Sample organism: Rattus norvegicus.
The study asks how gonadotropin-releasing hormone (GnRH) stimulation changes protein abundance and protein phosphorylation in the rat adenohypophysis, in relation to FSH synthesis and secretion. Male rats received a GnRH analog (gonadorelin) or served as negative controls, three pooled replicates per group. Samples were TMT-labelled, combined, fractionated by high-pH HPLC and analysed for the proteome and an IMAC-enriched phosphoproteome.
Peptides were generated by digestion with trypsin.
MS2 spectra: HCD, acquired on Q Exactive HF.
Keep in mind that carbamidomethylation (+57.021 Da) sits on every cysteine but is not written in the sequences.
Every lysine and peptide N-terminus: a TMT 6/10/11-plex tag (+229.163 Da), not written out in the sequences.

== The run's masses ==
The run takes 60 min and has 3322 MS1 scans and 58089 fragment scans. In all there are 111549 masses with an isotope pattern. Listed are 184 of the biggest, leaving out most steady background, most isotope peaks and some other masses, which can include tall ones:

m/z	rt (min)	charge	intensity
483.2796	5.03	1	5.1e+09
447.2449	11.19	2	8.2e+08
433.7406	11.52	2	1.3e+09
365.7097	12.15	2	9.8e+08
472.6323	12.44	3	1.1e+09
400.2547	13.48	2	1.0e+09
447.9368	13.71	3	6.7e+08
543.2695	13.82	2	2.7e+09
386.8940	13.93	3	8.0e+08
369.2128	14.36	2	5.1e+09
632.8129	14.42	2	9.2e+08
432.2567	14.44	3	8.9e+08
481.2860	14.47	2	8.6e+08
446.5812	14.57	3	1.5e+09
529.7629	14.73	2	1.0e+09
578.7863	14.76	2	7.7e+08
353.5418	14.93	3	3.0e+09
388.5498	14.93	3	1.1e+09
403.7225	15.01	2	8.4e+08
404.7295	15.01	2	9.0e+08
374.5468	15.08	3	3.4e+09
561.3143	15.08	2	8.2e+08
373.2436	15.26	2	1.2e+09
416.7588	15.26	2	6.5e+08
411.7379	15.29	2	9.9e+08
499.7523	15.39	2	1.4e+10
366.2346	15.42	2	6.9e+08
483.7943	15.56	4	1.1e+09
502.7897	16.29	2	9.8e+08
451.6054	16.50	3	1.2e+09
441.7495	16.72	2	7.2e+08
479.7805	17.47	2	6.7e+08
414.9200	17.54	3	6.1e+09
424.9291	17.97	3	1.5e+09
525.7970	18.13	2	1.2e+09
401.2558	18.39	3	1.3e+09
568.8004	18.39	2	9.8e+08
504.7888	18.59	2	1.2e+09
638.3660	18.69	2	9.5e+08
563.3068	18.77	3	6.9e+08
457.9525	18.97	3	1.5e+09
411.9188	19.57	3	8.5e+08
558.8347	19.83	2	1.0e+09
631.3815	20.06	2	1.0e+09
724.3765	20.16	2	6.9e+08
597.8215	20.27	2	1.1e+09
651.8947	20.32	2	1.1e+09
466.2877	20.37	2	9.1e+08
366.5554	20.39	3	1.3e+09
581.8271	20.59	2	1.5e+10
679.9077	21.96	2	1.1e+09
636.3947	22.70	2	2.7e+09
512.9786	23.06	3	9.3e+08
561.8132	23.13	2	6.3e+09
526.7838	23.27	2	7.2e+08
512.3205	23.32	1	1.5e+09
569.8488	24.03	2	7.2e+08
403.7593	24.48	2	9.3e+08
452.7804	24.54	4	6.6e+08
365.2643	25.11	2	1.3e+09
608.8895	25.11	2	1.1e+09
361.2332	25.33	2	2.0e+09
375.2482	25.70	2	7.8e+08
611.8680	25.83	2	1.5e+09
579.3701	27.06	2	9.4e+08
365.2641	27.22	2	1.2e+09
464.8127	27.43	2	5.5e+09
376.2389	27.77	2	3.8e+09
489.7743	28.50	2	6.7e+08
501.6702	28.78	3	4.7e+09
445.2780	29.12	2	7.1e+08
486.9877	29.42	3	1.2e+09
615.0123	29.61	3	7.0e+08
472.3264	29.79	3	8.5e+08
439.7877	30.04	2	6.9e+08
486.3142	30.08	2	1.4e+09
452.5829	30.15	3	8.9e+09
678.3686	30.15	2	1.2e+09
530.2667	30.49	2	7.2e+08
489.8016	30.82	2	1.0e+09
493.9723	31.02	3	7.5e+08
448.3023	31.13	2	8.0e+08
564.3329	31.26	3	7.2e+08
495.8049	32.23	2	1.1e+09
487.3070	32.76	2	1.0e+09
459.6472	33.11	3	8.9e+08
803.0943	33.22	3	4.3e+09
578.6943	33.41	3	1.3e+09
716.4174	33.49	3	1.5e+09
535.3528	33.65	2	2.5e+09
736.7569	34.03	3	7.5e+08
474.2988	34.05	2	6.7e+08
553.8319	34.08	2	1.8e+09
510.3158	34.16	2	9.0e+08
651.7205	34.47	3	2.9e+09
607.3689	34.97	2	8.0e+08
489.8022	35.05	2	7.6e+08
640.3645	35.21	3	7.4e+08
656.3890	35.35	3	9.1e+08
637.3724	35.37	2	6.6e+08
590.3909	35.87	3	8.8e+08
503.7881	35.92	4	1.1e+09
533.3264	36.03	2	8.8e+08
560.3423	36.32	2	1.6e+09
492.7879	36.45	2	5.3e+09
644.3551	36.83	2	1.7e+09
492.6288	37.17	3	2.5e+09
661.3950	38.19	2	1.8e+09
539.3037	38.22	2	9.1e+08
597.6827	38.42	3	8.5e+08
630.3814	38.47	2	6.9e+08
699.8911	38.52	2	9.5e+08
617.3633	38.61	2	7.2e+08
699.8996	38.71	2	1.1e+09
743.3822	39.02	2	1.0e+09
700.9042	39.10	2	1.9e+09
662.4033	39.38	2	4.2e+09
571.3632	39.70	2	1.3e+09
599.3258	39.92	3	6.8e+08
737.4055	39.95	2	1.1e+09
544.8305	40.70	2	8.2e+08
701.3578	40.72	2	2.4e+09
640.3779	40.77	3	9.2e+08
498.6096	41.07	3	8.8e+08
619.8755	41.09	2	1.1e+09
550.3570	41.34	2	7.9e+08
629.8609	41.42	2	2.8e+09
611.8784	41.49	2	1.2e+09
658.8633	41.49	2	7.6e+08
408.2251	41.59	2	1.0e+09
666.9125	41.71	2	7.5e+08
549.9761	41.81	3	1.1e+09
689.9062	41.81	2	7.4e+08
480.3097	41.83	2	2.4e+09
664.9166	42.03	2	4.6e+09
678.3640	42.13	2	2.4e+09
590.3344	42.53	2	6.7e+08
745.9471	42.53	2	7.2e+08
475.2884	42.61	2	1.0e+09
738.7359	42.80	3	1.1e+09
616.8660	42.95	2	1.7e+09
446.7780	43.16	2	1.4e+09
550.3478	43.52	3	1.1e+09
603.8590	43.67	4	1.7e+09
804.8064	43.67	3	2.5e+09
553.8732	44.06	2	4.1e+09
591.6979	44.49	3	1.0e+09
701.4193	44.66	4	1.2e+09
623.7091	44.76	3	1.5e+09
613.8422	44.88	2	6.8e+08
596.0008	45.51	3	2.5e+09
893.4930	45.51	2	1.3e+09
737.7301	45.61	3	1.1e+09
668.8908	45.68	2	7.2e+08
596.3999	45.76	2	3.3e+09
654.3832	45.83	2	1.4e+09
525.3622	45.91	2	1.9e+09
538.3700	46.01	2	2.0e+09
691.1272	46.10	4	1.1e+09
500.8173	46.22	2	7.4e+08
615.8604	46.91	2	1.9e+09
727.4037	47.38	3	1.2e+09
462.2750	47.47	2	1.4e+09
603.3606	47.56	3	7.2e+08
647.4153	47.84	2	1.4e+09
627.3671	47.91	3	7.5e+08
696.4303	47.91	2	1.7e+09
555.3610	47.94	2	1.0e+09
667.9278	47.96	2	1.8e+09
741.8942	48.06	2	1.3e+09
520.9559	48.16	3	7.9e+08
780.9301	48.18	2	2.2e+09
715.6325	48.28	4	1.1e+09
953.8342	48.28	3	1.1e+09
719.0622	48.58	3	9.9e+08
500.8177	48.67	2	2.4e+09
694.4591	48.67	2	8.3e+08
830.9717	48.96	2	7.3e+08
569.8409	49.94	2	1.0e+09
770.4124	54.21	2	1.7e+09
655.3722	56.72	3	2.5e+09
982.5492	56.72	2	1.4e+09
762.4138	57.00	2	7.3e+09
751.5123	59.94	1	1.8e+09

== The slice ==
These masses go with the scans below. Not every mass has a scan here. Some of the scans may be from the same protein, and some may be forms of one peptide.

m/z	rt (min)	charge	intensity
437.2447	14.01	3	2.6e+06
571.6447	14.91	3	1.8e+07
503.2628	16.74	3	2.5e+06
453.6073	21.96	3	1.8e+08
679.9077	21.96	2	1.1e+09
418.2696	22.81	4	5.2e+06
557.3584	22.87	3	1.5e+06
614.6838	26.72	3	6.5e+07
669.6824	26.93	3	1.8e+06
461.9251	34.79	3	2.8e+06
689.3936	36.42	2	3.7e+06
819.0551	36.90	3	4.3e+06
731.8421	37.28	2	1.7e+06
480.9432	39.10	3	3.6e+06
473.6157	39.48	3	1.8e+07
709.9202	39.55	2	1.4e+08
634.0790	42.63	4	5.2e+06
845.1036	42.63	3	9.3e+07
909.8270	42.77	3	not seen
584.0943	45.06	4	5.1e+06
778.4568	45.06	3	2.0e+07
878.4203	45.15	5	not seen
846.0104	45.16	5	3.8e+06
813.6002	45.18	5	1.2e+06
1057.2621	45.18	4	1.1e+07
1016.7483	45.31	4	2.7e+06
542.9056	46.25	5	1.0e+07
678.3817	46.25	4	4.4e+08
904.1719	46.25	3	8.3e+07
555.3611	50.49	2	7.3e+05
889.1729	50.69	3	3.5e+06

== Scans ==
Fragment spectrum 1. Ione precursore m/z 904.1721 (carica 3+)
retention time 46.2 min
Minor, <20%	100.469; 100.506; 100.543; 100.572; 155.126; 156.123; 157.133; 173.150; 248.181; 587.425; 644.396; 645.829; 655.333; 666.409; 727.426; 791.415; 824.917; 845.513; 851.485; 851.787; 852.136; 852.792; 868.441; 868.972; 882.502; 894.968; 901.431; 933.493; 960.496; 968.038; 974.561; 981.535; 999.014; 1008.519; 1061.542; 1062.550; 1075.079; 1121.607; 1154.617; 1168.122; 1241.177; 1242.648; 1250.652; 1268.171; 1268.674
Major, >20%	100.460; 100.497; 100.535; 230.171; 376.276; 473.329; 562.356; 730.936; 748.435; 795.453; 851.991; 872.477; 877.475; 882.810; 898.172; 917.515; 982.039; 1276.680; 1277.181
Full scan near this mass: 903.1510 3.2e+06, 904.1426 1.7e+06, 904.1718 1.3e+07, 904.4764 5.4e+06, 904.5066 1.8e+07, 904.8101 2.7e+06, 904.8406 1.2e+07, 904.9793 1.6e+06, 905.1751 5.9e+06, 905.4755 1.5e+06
Candidate sequences:
#1 KEEEKEELMEWWK [high]
Source protein: Carboxypeptidase E (Cpe, P15087)
Ion assignments: 230.171 [intact tag] | 376.276 [y1] | 562.356 [y2] | 587.425 [b1] | 666.409 [b5++] | 730.936 [b6++] | 748.435 [y3] | 795.453 [b7++] | 845.513 [b3] | 851.991 [b8++] | 868.972 [y9++] | 877.475 [y4] | 898.172 [prec-H2O+++] | 917.515 [b9++] | 933.493 [y10++] | 974.561 [b4] | 982.039 [b10++] | 1008.519 [y5] | 1062.550 [y12++] | 1075.079 [b11++] | 1121.607 [y6] | 1168.122 [b12++] | 1250.652 [y7]

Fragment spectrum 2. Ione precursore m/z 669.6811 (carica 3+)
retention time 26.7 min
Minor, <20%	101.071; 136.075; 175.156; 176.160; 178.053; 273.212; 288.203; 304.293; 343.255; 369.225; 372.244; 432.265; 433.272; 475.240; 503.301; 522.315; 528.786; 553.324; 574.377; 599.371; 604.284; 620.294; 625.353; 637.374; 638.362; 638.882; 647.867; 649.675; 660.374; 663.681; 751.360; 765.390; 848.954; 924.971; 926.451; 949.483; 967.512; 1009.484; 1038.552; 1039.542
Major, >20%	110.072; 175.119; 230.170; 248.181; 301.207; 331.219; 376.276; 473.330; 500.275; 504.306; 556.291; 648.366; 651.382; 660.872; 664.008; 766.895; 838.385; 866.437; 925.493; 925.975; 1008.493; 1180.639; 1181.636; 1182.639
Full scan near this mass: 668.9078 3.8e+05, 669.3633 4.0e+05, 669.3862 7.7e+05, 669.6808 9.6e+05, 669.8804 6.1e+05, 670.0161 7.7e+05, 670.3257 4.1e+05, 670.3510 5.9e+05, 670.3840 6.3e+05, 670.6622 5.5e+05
Candidate sequences:
#1 RLQQEDGISFEYHR [high]
Source protein: Carboxypeptidase E (Cpe, P15087)
Ion assignments: 101.071 [imm(Q)] | 110.072 [imm(H)] | 136.075 [imm(Y)] | 175.119 [y1] | 230.170 [intact tag] | 475.240 [y3] | 500.275 [b6++] | 528.786 [b7++] | 604.284 [y4] | 663.681 [prec-H2O+++] | 664.008 [prec-NH3+++] | 751.360 [y5] | 766.895 [b11++] | 838.385 [y6] | 1008.493 [y8] | 1038.552 [b7-H2O] | 1039.542 [b7-NH3]

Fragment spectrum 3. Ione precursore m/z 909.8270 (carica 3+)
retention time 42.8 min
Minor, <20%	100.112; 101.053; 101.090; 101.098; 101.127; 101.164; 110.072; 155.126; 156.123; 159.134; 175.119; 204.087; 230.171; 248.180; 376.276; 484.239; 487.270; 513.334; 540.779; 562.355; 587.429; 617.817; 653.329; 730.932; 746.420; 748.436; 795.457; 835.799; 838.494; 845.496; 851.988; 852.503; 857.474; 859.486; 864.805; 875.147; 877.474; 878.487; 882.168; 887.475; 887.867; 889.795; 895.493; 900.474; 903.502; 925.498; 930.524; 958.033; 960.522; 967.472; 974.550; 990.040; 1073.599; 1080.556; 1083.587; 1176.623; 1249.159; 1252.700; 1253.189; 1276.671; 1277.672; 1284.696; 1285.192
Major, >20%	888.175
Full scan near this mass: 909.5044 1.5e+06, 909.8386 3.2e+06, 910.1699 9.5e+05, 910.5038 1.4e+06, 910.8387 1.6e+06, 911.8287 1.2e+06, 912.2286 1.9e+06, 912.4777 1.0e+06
Candidate sequences:
#1 KEEEKEELM(ox)EWWK selected as M+1 [fairly high]
Source protein: Carboxypeptidase E (Cpe, P15087)
Ion assignments: 230.171 [intact tag] | 376.276 [y1] | 562.355 [y2] | 587.429 [b1] | 730.932 [b6++] | 748.436 [y3] | 795.457 [b7++] | 851.988 [b8++] | 877.474 [y4] | 888.175 [prec-CH4SO+++] | 903.502 [prec-H2O+++] | 925.498 [b9++] | 974.550 [b4] | 990.040 [b10++] | 1073.599 [y6-CH4SO]

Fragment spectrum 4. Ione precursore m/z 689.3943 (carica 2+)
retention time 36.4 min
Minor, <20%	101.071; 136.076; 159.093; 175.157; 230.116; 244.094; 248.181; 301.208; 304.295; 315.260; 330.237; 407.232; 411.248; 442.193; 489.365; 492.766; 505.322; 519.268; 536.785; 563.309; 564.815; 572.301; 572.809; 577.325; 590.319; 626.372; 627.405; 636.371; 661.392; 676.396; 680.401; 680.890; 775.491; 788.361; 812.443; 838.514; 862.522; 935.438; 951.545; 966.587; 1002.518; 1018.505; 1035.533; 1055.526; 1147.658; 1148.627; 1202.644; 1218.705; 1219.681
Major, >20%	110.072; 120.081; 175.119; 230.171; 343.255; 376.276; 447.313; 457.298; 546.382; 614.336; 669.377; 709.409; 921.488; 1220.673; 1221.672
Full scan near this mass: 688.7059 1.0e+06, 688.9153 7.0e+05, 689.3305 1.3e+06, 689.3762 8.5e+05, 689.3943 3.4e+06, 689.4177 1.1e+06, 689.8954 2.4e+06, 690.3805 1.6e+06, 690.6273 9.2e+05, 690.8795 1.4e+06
Candidate sequences:
#1 LNPDGFEK [fairly high]
Source protein: Carboxypeptidase E (Cpe, P15087)
Ion assignments: 120.081 [imm(F)] | 230.171 [intact tag] | 315.260 [a1] | 343.255 [b1] | 376.276 [y1] | 457.298 [b2] | 505.322 [y2] | 669.377 [b4] | 709.409 [y4] | 921.488 [y6] | 1002.518 [b7] | 1018.505 [y7-NH3] | 1035.533 [y7]

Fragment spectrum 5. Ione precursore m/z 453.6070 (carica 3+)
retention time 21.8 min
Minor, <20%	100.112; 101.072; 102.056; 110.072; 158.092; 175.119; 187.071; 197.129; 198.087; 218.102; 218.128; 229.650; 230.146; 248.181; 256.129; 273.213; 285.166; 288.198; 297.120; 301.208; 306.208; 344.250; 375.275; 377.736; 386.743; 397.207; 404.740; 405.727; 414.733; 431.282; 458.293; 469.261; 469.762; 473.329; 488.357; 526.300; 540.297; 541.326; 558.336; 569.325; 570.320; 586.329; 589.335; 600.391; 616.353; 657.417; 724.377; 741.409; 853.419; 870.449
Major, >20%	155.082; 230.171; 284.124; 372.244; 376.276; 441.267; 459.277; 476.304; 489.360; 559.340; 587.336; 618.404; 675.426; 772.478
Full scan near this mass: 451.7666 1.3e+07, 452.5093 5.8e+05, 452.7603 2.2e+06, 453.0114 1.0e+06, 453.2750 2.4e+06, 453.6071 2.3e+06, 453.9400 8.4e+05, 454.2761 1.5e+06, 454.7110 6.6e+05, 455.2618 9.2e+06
Candidate sequences:
#1 AASQPGELK [high]
Source protein: Carboxypeptidase E (Cpe, P15087)
Ion assignments: 101.072 [imm(Q)] | 102.056 [imm(E)] | 155.082 [internal-PG] | 187.071 [internal-GE] | 230.171 [intact tag] | 273.213 [a1] | 284.124 [internal-PGE] | 301.208 [b1] | 344.250 [a2] | 372.244 [b2] | 376.276 [y1] | 377.736 [y5-H2O++] | 386.743 [y5++] | 397.207 [internal-PGEL] | 431.282 [a3] | 441.267 [b3-H2O] | 459.277 [b3] | 489.360 [y2] | 559.340 [a4] | 569.325 [b4-H2O] | 587.336 [b4] | 600.391 [y3-H2O] | 618.404 [y3] | 657.417 [y4-H2O] | 675.426 [y4] | 724.377 [b6-NH3] | 741.409 [b6] | 772.478 [y5] | 853.419 [b7-NH3] | 870.449 [b7]

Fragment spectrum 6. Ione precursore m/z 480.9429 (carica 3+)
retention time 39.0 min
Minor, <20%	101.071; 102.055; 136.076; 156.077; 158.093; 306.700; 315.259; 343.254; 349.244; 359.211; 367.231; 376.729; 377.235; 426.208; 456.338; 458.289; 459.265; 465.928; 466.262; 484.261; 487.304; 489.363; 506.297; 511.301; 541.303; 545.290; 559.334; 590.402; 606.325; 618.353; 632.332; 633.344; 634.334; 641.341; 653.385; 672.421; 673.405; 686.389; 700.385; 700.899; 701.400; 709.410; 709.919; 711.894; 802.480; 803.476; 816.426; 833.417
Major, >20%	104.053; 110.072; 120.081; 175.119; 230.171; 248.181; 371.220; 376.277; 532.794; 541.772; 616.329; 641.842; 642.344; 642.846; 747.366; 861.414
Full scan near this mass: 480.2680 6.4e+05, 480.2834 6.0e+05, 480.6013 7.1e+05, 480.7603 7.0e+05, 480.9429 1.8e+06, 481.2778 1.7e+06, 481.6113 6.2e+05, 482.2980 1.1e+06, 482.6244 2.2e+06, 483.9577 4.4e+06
Candidate sequences:
#1 FPPEETLK, carrying a sodium ion in place of a proton (+21.982 Da) at an undetermined site [fairly high]
Source protein: Carboxypeptidase E (Cpe, P15087)
Ion assignments: 102.055 [imm(E)] | 120.081 [imm(F)] | 230.171 [intact tag] | 349.244 [a1] | 371.220 [y4++] | 376.277 [y1] | 377.235 [b1] | 484.261 [y6++] | 489.363 [y2] | 532.794 [y7++] | 590.402 [y3] | 700.385 [b4] | 833.417 [b5-H2O]

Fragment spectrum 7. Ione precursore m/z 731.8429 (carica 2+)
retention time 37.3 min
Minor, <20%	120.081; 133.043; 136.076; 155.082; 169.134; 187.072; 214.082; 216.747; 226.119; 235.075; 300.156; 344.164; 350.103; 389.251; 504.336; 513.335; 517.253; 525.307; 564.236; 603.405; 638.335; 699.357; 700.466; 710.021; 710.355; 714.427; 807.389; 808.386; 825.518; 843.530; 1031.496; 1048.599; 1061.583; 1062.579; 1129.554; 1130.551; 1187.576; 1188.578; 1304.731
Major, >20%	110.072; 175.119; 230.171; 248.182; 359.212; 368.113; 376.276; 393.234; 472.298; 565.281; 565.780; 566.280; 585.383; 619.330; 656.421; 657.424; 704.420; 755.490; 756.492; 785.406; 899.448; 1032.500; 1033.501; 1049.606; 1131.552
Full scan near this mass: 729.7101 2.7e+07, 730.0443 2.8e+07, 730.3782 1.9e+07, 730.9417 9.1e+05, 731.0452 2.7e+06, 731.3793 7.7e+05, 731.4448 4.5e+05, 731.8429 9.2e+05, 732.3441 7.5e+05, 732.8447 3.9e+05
Candidate sequences:
#1 AYSSFNPVM(ox)SD [very low]
Source protein: Carboxypeptidase E (Cpe, P15087), if the peptide is right
Ion assignments: 120.081 [imm(F)] | 136.076 [imm(Y)] | 230.171 [intact tag] | 350.103 [y3-H2O] | 368.113 [y3] | 564.236 [y5] | 638.335 [b4] | 785.406 [b5] | 899.448 [b6]

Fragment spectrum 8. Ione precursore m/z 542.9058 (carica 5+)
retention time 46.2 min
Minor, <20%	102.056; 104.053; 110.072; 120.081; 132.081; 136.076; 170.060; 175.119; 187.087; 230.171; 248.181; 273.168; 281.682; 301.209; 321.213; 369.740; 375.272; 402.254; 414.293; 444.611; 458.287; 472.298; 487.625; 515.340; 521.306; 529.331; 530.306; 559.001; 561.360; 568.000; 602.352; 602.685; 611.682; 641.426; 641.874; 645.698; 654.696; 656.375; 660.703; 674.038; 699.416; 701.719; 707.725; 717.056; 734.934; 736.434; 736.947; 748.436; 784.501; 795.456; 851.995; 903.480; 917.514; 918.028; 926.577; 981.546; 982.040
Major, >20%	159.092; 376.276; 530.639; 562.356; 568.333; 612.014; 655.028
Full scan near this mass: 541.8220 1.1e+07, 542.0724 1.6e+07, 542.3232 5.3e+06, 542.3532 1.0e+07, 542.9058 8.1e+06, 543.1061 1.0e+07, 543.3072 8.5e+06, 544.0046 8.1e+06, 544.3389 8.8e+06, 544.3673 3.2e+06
Same neutral mass as scan 1, in a different charge state and at about the same time. The peaks in common include scan 1's b7++, b8++, b9++, b10++, y1, y2 and y3.
Candidate sequences:
#1 KEEEKEELMEWWK [high]
Source protein: Carboxypeptidase E (Cpe, P15087)
Ion assignments: 102.056 [imm(E)] | 104.053 [imm(M)] | 159.092 [imm(W)] | 230.171 [intact tag] | 273.168 [y2-NH3++] | 281.682 [y2++] | 376.276 [y1] | 444.611 [b5+++] | 487.625 [b6+++] | 530.639 [b7+++] | 562.356 [y2] | 568.333 [b8+++] | 612.014 [b9+++] | 655.028 [b10+++] | 717.056 [b11+++] | 748.436 [y3] | 795.456 [b7++] | 851.995 [b8++] | 917.514 [b9++] | 982.040 [b10++]

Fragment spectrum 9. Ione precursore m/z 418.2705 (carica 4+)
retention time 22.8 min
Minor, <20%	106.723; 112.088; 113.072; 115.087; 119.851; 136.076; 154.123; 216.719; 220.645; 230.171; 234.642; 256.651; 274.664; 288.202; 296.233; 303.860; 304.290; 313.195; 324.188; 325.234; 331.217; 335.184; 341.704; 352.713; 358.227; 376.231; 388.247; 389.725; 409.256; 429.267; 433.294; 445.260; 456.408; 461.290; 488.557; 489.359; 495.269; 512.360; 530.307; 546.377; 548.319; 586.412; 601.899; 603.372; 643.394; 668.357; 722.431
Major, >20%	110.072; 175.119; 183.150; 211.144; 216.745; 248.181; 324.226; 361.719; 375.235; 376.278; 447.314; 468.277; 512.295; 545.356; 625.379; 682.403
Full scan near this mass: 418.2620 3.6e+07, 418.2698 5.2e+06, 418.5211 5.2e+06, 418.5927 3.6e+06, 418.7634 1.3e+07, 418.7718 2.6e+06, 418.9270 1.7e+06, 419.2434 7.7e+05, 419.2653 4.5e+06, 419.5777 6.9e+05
Candidate sequences:
#1 THIKDVAAK [fairly high]
Source protein: Phosphatidylinositol 4-phosphate 3-kinase C2 domain-containing subunit alpha (Pik3c2a, D3ZTF6)
Ion assignments: 110.072 [imm(H)] | 230.171 [intact tag] | 234.642 [b2++] | 331.217 [b1] | 376.278 [y1] | 447.314 [y2] | 468.277 [b2] | 545.356 [y6++] | 601.899 [y7++] | 603.372 [b7-H2O++]

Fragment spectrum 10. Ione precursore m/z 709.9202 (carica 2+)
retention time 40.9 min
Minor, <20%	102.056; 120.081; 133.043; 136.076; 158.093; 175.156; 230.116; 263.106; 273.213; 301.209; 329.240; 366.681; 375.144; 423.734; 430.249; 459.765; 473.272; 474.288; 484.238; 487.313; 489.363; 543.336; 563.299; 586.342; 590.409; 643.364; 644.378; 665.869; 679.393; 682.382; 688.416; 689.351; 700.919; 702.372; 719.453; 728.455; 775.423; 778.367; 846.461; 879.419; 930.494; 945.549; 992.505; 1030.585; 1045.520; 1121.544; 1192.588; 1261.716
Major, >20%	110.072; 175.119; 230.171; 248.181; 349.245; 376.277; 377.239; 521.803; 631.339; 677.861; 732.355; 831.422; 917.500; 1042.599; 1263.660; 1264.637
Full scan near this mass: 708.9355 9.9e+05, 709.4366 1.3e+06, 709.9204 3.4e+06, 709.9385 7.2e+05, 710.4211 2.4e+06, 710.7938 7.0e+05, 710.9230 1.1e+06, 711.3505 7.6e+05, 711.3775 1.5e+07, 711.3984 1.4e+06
Compared with scan 6, the neutral mass is about 21.98 Da lighter. The peaks in common include scan 6's b1, y1, y2 and y3. Shifted by that mass, divided by the ion's charge: that scan's y6++ to 473.272, y7++ to 521.803.
Candidate sequences:
#1 FPPEETLK [high]
Source protein: Carboxypeptidase E (Cpe, P15087)
Ion assignments: 102.056 [imm(E)] | 120.081 [imm(F)] | 230.171 [intact tag] | 349.245 [a1] | 376.277 [y1] | 377.239 [b1] | 473.272 [y6++] | 474.288 [b2] | 489.363 [y2] | 521.803 [y7++] | 590.409 [y3] | 682.382 [b4-H2O] | 700.919 [prec-H2O++] | 719.453 [y4] | 945.549 [y6] | 1042.599 [y7]

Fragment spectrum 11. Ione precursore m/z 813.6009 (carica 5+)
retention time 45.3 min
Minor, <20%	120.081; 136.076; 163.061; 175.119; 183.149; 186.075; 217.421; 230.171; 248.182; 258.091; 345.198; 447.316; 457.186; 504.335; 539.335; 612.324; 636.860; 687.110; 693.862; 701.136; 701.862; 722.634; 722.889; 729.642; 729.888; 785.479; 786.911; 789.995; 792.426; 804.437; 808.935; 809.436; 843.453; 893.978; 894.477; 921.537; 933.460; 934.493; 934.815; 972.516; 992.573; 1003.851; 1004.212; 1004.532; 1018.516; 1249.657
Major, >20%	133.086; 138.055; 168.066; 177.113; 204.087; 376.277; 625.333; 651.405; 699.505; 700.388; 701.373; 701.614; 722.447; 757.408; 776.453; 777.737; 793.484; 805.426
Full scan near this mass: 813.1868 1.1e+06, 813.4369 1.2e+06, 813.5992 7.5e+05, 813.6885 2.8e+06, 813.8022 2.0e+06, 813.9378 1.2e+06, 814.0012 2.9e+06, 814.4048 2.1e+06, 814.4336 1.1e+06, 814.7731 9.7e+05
Candidate sequences: unknown

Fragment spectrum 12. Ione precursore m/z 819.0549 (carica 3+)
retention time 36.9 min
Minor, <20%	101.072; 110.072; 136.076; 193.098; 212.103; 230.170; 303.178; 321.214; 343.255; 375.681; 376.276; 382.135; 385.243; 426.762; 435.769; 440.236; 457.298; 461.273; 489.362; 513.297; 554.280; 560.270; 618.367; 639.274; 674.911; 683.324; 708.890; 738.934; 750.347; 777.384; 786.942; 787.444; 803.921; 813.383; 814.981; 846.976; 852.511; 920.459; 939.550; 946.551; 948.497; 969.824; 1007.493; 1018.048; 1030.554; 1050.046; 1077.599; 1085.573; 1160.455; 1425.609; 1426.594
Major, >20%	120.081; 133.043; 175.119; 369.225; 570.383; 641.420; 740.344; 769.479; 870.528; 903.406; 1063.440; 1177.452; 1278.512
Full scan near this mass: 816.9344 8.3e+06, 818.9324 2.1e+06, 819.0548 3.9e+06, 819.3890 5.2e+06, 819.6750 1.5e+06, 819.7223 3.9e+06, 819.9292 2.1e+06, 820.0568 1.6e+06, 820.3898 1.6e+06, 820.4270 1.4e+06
Candidate sequences:
#1 LNLAQTCFTNCYGENHQR [high]
Source protein: Negative regulator of ubiquitin-like proteins 1 (Nub1, A0ABK0LZ87)
Ion assignments: 101.072 [imm(Q)] | 110.072 [imm(H)] | 120.081 [imm(F)] | 133.043 [imm(C(cam))] | 136.076 [imm(Y)] | 175.119 [y1] | 230.170 [intact tag] | 303.178 [y2] | 343.255 [b1] | 440.236 [y3] | 457.298 [b2] | 554.280 [y4] | 570.383 [b3] | 641.420 [b4] | 683.324 [y5] | 740.344 [y6] | 769.479 [b5] | 813.383 [prec-NH3+++] | 852.511 [b6-H2O] | 870.528 [b6] | 903.406 [y7] | 1030.554 [b7] | 1063.440 [y8] | 1160.455 [y9-NH3] | 1425.609 [y11]

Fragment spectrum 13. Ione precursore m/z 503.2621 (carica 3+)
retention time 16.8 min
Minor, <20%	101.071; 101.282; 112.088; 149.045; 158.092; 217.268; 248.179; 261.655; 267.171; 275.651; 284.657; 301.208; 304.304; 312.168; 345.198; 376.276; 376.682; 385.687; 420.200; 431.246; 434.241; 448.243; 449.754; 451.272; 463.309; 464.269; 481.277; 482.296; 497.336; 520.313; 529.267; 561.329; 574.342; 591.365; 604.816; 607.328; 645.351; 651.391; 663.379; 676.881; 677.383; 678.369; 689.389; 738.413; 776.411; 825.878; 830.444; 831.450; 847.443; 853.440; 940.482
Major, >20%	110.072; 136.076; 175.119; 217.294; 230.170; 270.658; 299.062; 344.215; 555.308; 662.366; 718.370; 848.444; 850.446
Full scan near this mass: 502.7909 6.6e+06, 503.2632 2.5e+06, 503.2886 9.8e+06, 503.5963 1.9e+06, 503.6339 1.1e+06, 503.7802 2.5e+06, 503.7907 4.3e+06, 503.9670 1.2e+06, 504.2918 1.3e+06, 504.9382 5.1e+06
Candidate sequences:
#1 NSHSDSSIYIR [high]
Source protein: Calmin (Clmn, A0A8I5ZQ75)
Ion assignments: 110.072 [imm(H)] | 112.088 [imm(R-NH3)] | 136.076 [imm(Y)] | 158.092 [y1-NH3] | 175.119 [y1] | 230.170 [intact tag] | 275.651 [b3-H2O++] | 284.657 [b3++] | 344.215 [b1] | 376.682 [b5-H2O++] | 385.687 [b5++] | 420.200 [b6-H2O++] | 431.246 [b2] | 434.241 [y3-NH3] | 451.272 [y3] | 529.267 [b8++] | 651.391 [y5] | 738.413 [y6] | 853.440 [y7] | 940.482 [y8]

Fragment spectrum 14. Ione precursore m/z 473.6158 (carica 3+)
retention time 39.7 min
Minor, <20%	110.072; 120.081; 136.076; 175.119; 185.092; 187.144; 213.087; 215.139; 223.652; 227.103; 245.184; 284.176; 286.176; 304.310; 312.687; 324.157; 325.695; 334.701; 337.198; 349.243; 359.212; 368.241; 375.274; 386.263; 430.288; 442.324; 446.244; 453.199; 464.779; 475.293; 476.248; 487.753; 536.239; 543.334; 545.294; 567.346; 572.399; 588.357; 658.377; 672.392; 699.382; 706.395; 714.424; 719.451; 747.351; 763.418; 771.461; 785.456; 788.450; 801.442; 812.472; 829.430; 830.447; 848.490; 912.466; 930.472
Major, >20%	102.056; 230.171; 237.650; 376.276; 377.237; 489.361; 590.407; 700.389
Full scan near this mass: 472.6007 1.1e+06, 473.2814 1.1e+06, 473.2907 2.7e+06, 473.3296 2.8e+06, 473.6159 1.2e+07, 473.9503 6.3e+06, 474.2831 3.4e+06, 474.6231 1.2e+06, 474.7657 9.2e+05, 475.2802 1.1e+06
Same neutral mass as scan 10, at another charge. Shared peaks include scan 10's b1, y1, y2, y3 and y4.
Candidate sequences:
#1 FPPEETLK [high]
Source protein: Carboxypeptidase E (Cpe, P15087)
Ion assignments: 102.056 [imm(E)] | 120.081 [imm(F)] | 187.144 [internal-TL-CO] | 215.139 [internal-TL] | 227.103 [internal-PE] | 230.171 [intact tag] | 245.184 [y2++] | 324.157 [internal-PPE] | 349.243 [a1] | 376.276 [y1] | 377.237 [b1] | 453.199 [internal-PPEE] | 489.361 [y2] | 572.399 [y3-H2O] | 590.407 [y3] | 672.392 [a4] | 700.389 [b4] | 719.451 [y4] | 829.430 [b5] | 848.490 [y5] | 912.466 [b6-H2O] | 930.472 [b6]

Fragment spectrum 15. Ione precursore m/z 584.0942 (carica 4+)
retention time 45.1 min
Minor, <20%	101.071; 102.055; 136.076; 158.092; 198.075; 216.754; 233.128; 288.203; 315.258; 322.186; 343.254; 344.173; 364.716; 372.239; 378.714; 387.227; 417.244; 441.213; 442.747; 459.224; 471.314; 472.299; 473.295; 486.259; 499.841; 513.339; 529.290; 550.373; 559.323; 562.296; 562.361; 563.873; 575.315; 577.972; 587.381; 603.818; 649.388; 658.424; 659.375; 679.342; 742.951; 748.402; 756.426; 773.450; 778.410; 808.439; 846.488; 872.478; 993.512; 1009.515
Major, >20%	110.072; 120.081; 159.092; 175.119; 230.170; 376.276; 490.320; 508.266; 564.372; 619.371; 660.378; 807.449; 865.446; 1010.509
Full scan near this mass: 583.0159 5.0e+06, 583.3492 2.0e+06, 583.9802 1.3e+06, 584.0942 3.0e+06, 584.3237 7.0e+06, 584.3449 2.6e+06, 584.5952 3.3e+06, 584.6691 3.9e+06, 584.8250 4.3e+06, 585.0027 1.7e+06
Candidate sequences:
#1 IQLWKPPYTEENK [high]
Source protein: Negative regulator of ubiquitin-like proteins 1 (Nub1, A0ABK0LZ87)
Ion assignments: 101.071 [imm(Q)] | 102.055 [imm(E)] | 136.076 [imm(Y)] | 159.092 [imm(W)] | 230.170 [intact tag] | 315.258 [a1] | 343.254 [b1] | 376.276 [y1] | 459.224 [internal-PPYT] | 471.314 [b2] | 473.295 [y2-NH3] | 490.320 [y2] | 564.372 [b5++] | 603.818 [y8++] | 619.371 [y3] | 742.951 [b8++] | 748.402 [y4] | 773.450 [y9-H2O++]

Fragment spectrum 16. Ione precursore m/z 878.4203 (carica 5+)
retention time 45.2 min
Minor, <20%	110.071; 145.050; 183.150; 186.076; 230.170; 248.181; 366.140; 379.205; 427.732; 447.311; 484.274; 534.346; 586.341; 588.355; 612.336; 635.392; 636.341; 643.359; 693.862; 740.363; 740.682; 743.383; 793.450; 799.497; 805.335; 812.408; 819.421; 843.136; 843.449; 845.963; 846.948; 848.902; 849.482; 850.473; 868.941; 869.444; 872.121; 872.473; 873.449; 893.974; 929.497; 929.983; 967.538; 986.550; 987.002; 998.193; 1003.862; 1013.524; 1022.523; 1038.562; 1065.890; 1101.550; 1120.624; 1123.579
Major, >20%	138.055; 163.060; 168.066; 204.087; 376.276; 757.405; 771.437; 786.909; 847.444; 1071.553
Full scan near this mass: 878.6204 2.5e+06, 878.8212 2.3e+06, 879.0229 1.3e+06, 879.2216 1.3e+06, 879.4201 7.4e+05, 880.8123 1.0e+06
Candidate sequences:
#1 DLQGNPIAN(HexNAc2Hex6)ATISVDGIDHDVTSAK [fairly high]
Source protein: Carboxypeptidase E (Cpe, P15087)
Ion assignments: 110.071 [imm(H)] | 138.055 [HexNAc fragment] | 168.066 [HexNAc-2H2O] | 186.076 [HexNAc-H2O] | 204.087 [HexNAc] | 230.170 [intact tag] | 366.140 [HexHexNAc] | 376.276 [y1] | 447.311 [y2] | 534.346 [y3] | 586.341 [b3] | 635.392 [y4] | 636.341 [y10++] | 643.359 [b4] | 693.862 [y11++] | 743.383 [y12++] | 757.405 [b5] | 786.909 [y13++] | 843.449 [y14++] | 849.482 [y6] | 893.974 [y15++] | 929.497 [y16++] | 967.538 [b7] | 986.550 [y7] | 1003.862 [Y0+++] | 1013.524 [y18-NH3++] | 1038.562 [b8] | 1071.553 [Y1+++]

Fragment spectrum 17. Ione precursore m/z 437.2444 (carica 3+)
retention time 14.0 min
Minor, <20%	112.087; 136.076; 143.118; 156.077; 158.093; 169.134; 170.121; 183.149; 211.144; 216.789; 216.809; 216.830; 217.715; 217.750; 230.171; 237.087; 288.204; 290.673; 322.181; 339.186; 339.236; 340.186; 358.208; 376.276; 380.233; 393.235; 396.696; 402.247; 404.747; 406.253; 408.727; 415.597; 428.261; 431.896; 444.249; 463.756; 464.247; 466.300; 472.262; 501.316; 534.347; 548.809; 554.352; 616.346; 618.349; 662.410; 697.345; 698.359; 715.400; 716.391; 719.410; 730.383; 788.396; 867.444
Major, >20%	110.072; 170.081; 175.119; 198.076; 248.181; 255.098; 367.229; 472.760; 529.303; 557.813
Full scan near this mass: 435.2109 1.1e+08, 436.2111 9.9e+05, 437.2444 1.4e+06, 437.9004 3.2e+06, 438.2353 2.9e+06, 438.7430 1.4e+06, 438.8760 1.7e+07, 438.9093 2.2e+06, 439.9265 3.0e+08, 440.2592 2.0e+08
Candidate sequences:
#1 HVNNDVNLR [high]
Source protein: Coiled-coil domain containing 88C (Ccdc88c, A0A8I5ZTX2)
Ion assignments: 110.072 [imm(H)] | 112.087 [imm(R-NH3)] | 158.093 [y1-NH3] | 175.119 [y1] | 230.171 [intact tag] | 288.204 [y2] | 290.673 [b3++] | 339.186 [b4-NH3++] | 339.236 [a1] | 367.229 [b1] | 396.696 [b5-NH3++] | 402.247 [y3] | 466.300 [b2] | 501.316 [y4] | 616.346 [y5] | 730.383 [y6]

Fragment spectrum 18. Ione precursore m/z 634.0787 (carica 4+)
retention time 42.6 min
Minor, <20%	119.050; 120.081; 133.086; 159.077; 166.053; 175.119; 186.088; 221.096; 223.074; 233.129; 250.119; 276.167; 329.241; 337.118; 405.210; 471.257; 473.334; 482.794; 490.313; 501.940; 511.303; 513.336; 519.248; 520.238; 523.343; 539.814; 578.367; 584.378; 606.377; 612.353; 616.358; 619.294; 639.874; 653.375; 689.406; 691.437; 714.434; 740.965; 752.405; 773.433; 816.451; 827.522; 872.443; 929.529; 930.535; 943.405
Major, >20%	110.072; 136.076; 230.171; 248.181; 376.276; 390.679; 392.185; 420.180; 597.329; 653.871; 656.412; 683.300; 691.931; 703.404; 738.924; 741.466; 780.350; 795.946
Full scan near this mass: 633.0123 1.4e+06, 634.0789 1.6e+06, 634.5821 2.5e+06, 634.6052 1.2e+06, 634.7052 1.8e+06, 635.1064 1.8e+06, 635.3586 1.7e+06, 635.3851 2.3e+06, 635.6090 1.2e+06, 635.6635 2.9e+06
Candidate sequences:
#1 VLSANLHGGDLVANYPYDETR [high]
Source protein: Carboxypeptidase E (Cpe, P15087)
Ion assignments: 110.072 [imm(H)] | 136.076 [imm(Y)] | 159.077 [internal-SA] | 175.119 [y1] | 186.088 [internal-AN] | 230.171 [intact tag] | 276.167 [y2] | 329.241 [b1] | 390.679 [y6++] | 405.210 [y3] | 482.794 [b7++] | 511.303 [b8++] | 520.238 [y4] | 539.814 [b9++] | 597.329 [b10++] | 653.871 [b11++] | 683.300 [y5] | 703.404 [b12++] | 714.434 [b5] | 738.924 [b13++] | 780.350 [y6] | 795.946 [b14++] | 827.522 [b6]

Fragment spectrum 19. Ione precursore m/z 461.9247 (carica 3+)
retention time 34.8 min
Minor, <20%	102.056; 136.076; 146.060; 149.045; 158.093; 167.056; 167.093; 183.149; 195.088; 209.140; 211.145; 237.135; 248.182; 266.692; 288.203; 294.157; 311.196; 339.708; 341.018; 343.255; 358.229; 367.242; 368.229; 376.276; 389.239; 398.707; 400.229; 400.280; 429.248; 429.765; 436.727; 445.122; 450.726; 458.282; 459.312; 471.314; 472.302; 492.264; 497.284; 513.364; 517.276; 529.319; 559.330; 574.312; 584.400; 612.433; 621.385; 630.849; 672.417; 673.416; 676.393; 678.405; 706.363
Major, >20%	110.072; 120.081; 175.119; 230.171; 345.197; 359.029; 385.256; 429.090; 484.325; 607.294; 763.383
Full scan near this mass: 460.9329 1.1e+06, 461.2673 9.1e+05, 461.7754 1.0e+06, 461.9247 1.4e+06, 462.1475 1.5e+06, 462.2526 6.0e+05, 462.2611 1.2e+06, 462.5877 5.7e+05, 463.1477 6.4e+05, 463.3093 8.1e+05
Candidate sequences:
#1 N(deam)FDVGHVPIR [high]
Source protein: Methionine aminopeptidase 2 (Metap2, P38062)
Ion assignments: 110.072 [imm(H)] | 120.081 [imm(F)] | 158.093 [y1-NH3] | 167.093 [internal-GH-CO] | 175.119 [y1] | 183.149 [internal-PI-CO] | 195.088 [internal-GH] | 209.140 [internal-HV-CO] | 211.145 [internal-PI] | 230.171 [intact tag] | 237.135 [internal-HV] | 288.203 [y2] | 294.157 [internal-VGH] | 311.196 [y5++] | 339.708 [y6++] | 345.197 [b1] | 368.229 [y3-NH3] | 385.256 [y3] | 389.239 [y7++] | 450.726 [b6++] | 484.325 [y4] | 492.264 [b2] | 607.294 [b3] | 621.385 [y5] | 678.405 [y6] | 706.363 [b4] | 763.383 [b5]

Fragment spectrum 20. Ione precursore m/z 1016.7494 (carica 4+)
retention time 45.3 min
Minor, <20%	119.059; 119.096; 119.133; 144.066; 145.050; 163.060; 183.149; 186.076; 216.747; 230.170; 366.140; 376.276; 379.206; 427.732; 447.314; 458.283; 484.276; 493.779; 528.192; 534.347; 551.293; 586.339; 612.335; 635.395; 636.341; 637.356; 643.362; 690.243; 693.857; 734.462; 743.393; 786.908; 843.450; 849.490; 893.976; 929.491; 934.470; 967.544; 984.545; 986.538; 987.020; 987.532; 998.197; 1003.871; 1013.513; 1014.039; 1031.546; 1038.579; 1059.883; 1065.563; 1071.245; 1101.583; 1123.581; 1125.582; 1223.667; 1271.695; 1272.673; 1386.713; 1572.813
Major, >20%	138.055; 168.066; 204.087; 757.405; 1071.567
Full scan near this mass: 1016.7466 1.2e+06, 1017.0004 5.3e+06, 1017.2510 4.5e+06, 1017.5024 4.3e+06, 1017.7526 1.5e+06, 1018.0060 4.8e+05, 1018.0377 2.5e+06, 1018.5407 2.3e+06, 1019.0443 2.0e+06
Candidate sequences:
#1 DLQGNPIAN(HexNAc2Hex4)ATISVDGIDHDVTSAK [fairly high]
Source protein: Carboxypeptidase E (Cpe, P15087)
Ion assignments: 138.055 [HexNAc fragment] | 144.066 [HexNAc fragment] | 168.066 [HexNAc-2H2O] | 186.076 [HexNAc-H2O] | 204.087 [HexNAc] | 230.170 [intact tag] | 366.140 [HexHexNAc] | 376.276 [y1] | 447.314 [y2] | 458.283 [b2] | 493.779 [y7++] | 528.192 [Hex2HexNAc] | 534.347 [y3] | 551.293 [y8++] | 586.339 [b3] | 635.395 [y4] | 636.341 [y10++] | 643.362 [b4] | 693.857 [y11++] | 734.462 [y5] | 743.393 [y12++] | 757.405 [b5] | 786.908 [y13++] | 843.450 [y14++] | 849.490 [y6] | 893.976 [y15++] | 929.491 [y16++] | 967.544 [b7] | 1003.871 [Y0+++] | 1013.513 [y18-NH3++] | 1038.579 [b8] | 1071.567 [Y1+++] | 1101.583 [y8] | 1223.667 [b10] | 1386.713 [y11] | 1572.813 [y13]

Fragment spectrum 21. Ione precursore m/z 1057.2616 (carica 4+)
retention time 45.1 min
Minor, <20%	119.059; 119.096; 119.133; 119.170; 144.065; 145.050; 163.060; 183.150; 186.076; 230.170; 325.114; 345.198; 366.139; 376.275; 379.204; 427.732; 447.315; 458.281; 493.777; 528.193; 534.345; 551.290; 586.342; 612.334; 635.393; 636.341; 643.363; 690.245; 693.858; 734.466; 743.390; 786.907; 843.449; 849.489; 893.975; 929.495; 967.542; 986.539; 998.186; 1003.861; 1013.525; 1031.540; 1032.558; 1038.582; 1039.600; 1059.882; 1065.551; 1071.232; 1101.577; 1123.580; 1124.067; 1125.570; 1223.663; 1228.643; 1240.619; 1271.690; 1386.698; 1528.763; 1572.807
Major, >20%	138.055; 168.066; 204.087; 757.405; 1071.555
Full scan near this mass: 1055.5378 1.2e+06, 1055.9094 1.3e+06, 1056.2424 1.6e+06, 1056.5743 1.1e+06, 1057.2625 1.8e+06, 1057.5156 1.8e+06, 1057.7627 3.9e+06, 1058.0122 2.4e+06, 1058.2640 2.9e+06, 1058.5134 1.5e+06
Candidate sequences:
#1 DLQGNPIAN(HexNAc2Hex5)ATISVDGIDHDVTSAK [fairly high]
Source protein: Carboxypeptidase E (Cpe, P15087)
Ion assignments: 138.055 [HexNAc fragment] | 144.065 [HexNAc fragment] | 168.066 [HexNAc-2H2O] | 186.076 [HexNAc-H2O] | 204.087 [HexNAc] | 230.170 [intact tag] | 345.198 [b1] | 366.139 [HexHexNAc] | 376.275 [y1] | 447.315 [y2] | 458.281 [b2] | 493.777 [y7++] | 528.193 [Hex2HexNAc] | 534.345 [y3] | 551.290 [y8++] | 586.342 [b3] | 635.393 [y4] | 636.341 [y10++] | 643.363 [b4] | 693.858 [y11++] | 734.466 [y5] | 743.390 [y12++] | 757.405 [b5] | 786.907 [y13++] | 843.449 [y14++] | 849.489 [y6] | 893.975 [y15++] | 929.495 [y16++] | 967.542 [b7] | 986.539 [y7] | 1003.861 [Y0+++] | 1013.525 [y18-NH3++] | 1038.582 [b8] | 1071.555 [Y1+++] | 1101.577 [y8] | 1223.663 [b10] | 1271.690 [y10] | 1386.698 [y11] | 1572.807 [y13]

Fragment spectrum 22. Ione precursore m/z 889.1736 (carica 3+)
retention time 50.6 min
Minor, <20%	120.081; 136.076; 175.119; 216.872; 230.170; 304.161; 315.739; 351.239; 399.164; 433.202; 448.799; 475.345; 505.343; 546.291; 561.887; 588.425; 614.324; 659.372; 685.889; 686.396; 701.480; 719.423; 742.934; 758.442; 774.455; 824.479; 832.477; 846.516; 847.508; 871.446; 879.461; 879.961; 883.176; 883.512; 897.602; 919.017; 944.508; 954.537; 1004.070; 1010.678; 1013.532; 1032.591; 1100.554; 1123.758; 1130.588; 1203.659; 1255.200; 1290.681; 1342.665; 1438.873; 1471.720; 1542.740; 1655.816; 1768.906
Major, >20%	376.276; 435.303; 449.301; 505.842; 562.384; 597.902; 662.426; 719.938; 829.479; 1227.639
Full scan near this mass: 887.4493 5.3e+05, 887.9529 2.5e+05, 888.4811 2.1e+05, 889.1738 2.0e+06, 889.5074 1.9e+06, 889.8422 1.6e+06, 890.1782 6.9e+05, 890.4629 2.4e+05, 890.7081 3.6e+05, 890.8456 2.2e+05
Candidate sequences:
#1 KNPVLLAEDPWDAVLLEER [high]
Source protein: Phosphatidylinositol 4-phosphate 3-kinase C2 domain-containing subunit alpha (Pik3c2a, D3ZTF6)
Ion assignments: 175.119 [y1] | 230.170 [intact tag] | 304.161 [y2] | 351.239 [b2++] | 399.164 [internal-DPW] | 433.202 [y3] | 449.301 [b4++] | 505.842 [b5++] | 546.291 [y4] | 562.384 [b6++] | 597.902 [b7++] | 614.324 [y10++] | 659.372 [y5] | 662.426 [b8++] | 701.480 [b2] | 719.938 [b9++] | 758.442 [y6] | 829.479 [y7] | 883.176 [prec-H2O+++] | 883.512 [prec-H2O+++ isotope] | 897.602 [b4] | 919.017 [b12++] | 944.508 [y8] | 954.537 [b13++] | 1004.070 [b14++] | 1010.678 [b5] | 1123.758 [b6] | 1130.588 [y9] | 1227.639 [y10] | 1342.665 [y11] | 1438.873 [b9] | 1471.720 [y12] | 1542.740 [y13] | 1655.816 [y14] | 1768.906 [y15]

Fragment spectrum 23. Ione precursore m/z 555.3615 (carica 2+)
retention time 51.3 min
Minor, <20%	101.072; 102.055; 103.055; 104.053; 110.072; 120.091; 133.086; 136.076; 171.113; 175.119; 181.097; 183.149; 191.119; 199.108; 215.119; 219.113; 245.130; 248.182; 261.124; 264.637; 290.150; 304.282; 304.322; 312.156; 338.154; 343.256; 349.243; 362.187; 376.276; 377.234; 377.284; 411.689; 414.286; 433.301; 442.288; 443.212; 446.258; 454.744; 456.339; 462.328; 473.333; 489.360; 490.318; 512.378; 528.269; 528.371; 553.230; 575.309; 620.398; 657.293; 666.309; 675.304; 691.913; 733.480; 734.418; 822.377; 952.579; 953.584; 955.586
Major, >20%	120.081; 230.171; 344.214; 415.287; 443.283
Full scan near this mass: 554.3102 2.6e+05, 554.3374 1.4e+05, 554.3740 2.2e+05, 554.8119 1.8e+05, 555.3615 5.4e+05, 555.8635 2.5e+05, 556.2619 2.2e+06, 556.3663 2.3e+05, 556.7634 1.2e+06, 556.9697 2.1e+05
Candidate sequences: unidentified

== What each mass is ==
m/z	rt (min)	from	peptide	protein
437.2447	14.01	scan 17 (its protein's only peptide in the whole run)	HVNNDVNLR	Ccdc88c (rests on one peptide)
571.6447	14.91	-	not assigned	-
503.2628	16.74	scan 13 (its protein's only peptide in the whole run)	NSHSDSSIYIR	Clmn (rests on one peptide)
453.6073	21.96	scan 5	AASQPGELK	Cpe
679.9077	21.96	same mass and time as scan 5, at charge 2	AASQPGELK	Cpe
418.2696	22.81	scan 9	THIKDVAAK	Pik3c2a
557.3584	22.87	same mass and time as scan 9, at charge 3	THIKDVAAK	Pik3c2a
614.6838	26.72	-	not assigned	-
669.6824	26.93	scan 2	RLQQEDGISFEYHR	Cpe
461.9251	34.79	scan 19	N(deam)FDVGHVPIR	Metap2
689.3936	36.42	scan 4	LNPDGFEK	Cpe
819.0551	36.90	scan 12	LNLAQTCFTNCYGENHQR	Nub1
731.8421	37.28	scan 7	AYSSFNPVM(ox)SD (only a guess)	Cpe, if the peptide is right
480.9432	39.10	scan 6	FPPEETLK with a sodium ion in place of a proton (+21.982 Da); the site is not settled	Cpe
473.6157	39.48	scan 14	FPPEETLK	Cpe
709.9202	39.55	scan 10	FPPEETLK	Cpe
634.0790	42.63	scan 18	VLSANLHGGDLVANYPYDETR	Cpe
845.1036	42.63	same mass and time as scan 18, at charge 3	VLSANLHGGDLVANYPYDETR	Cpe
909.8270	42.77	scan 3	KEEEKEELM(ox)EWWK selected as M+1	Cpe
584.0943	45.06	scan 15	IQLWKPPYTEENK	Nub1
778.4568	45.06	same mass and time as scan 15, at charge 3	IQLWKPPYTEENK	Nub1
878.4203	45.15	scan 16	DLQGNPIAN(HexNAc2Hex6)ATISVDGIDHDVTSAK	Cpe
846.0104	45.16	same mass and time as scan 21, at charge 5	DLQGNPIAN(HexNAc2Hex5)ATISVDGIDHDVTSAK	Cpe
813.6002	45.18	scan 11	not assigned	-
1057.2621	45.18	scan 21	DLQGNPIAN(HexNAc2Hex5)ATISVDGIDHDVTSAK	Cpe
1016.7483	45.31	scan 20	DLQGNPIAN(HexNAc2Hex4)ATISVDGIDHDVTSAK	Cpe
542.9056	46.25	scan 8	KEEEKEELMEWWK	Cpe
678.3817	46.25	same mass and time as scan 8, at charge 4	KEEEKEELMEWWK	Cpe
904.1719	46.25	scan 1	KEEEKEELMEWWK	Cpe
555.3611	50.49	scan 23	not assigned	-
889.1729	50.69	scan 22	KNPVLLAEDPWDAVLLEER	Pik3c2a

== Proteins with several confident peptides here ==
- Scans 1, 2, 3, 4, 5, 6, 8, 10, 14, 16, 18, 20 and 21: 7 peptides of Carboxypeptidase E (Cpe, P15087). These scans cover residues 42-55, 157-173, 242-262, 348-355, 382-406 and 456-468 of its 476 residues. Scan 7 may belong here too.
- Scans 9 and 22: 2 peptides of Phosphatidylinositol 4-phosphate 3-kinase C2 domain-containing subunit alpha (Pik3c2a, D3ZTF6). These scans cover residues 296-314 and 1495-1503 of its 1687 residues.
- Scans 12 and 15: 2 peptides of Negative regulator of ubiquitin-like proteins 1 (Nub1, A0ABK0LZ87). These scans cover residues 28-40 and 313-330 of its 621 residues.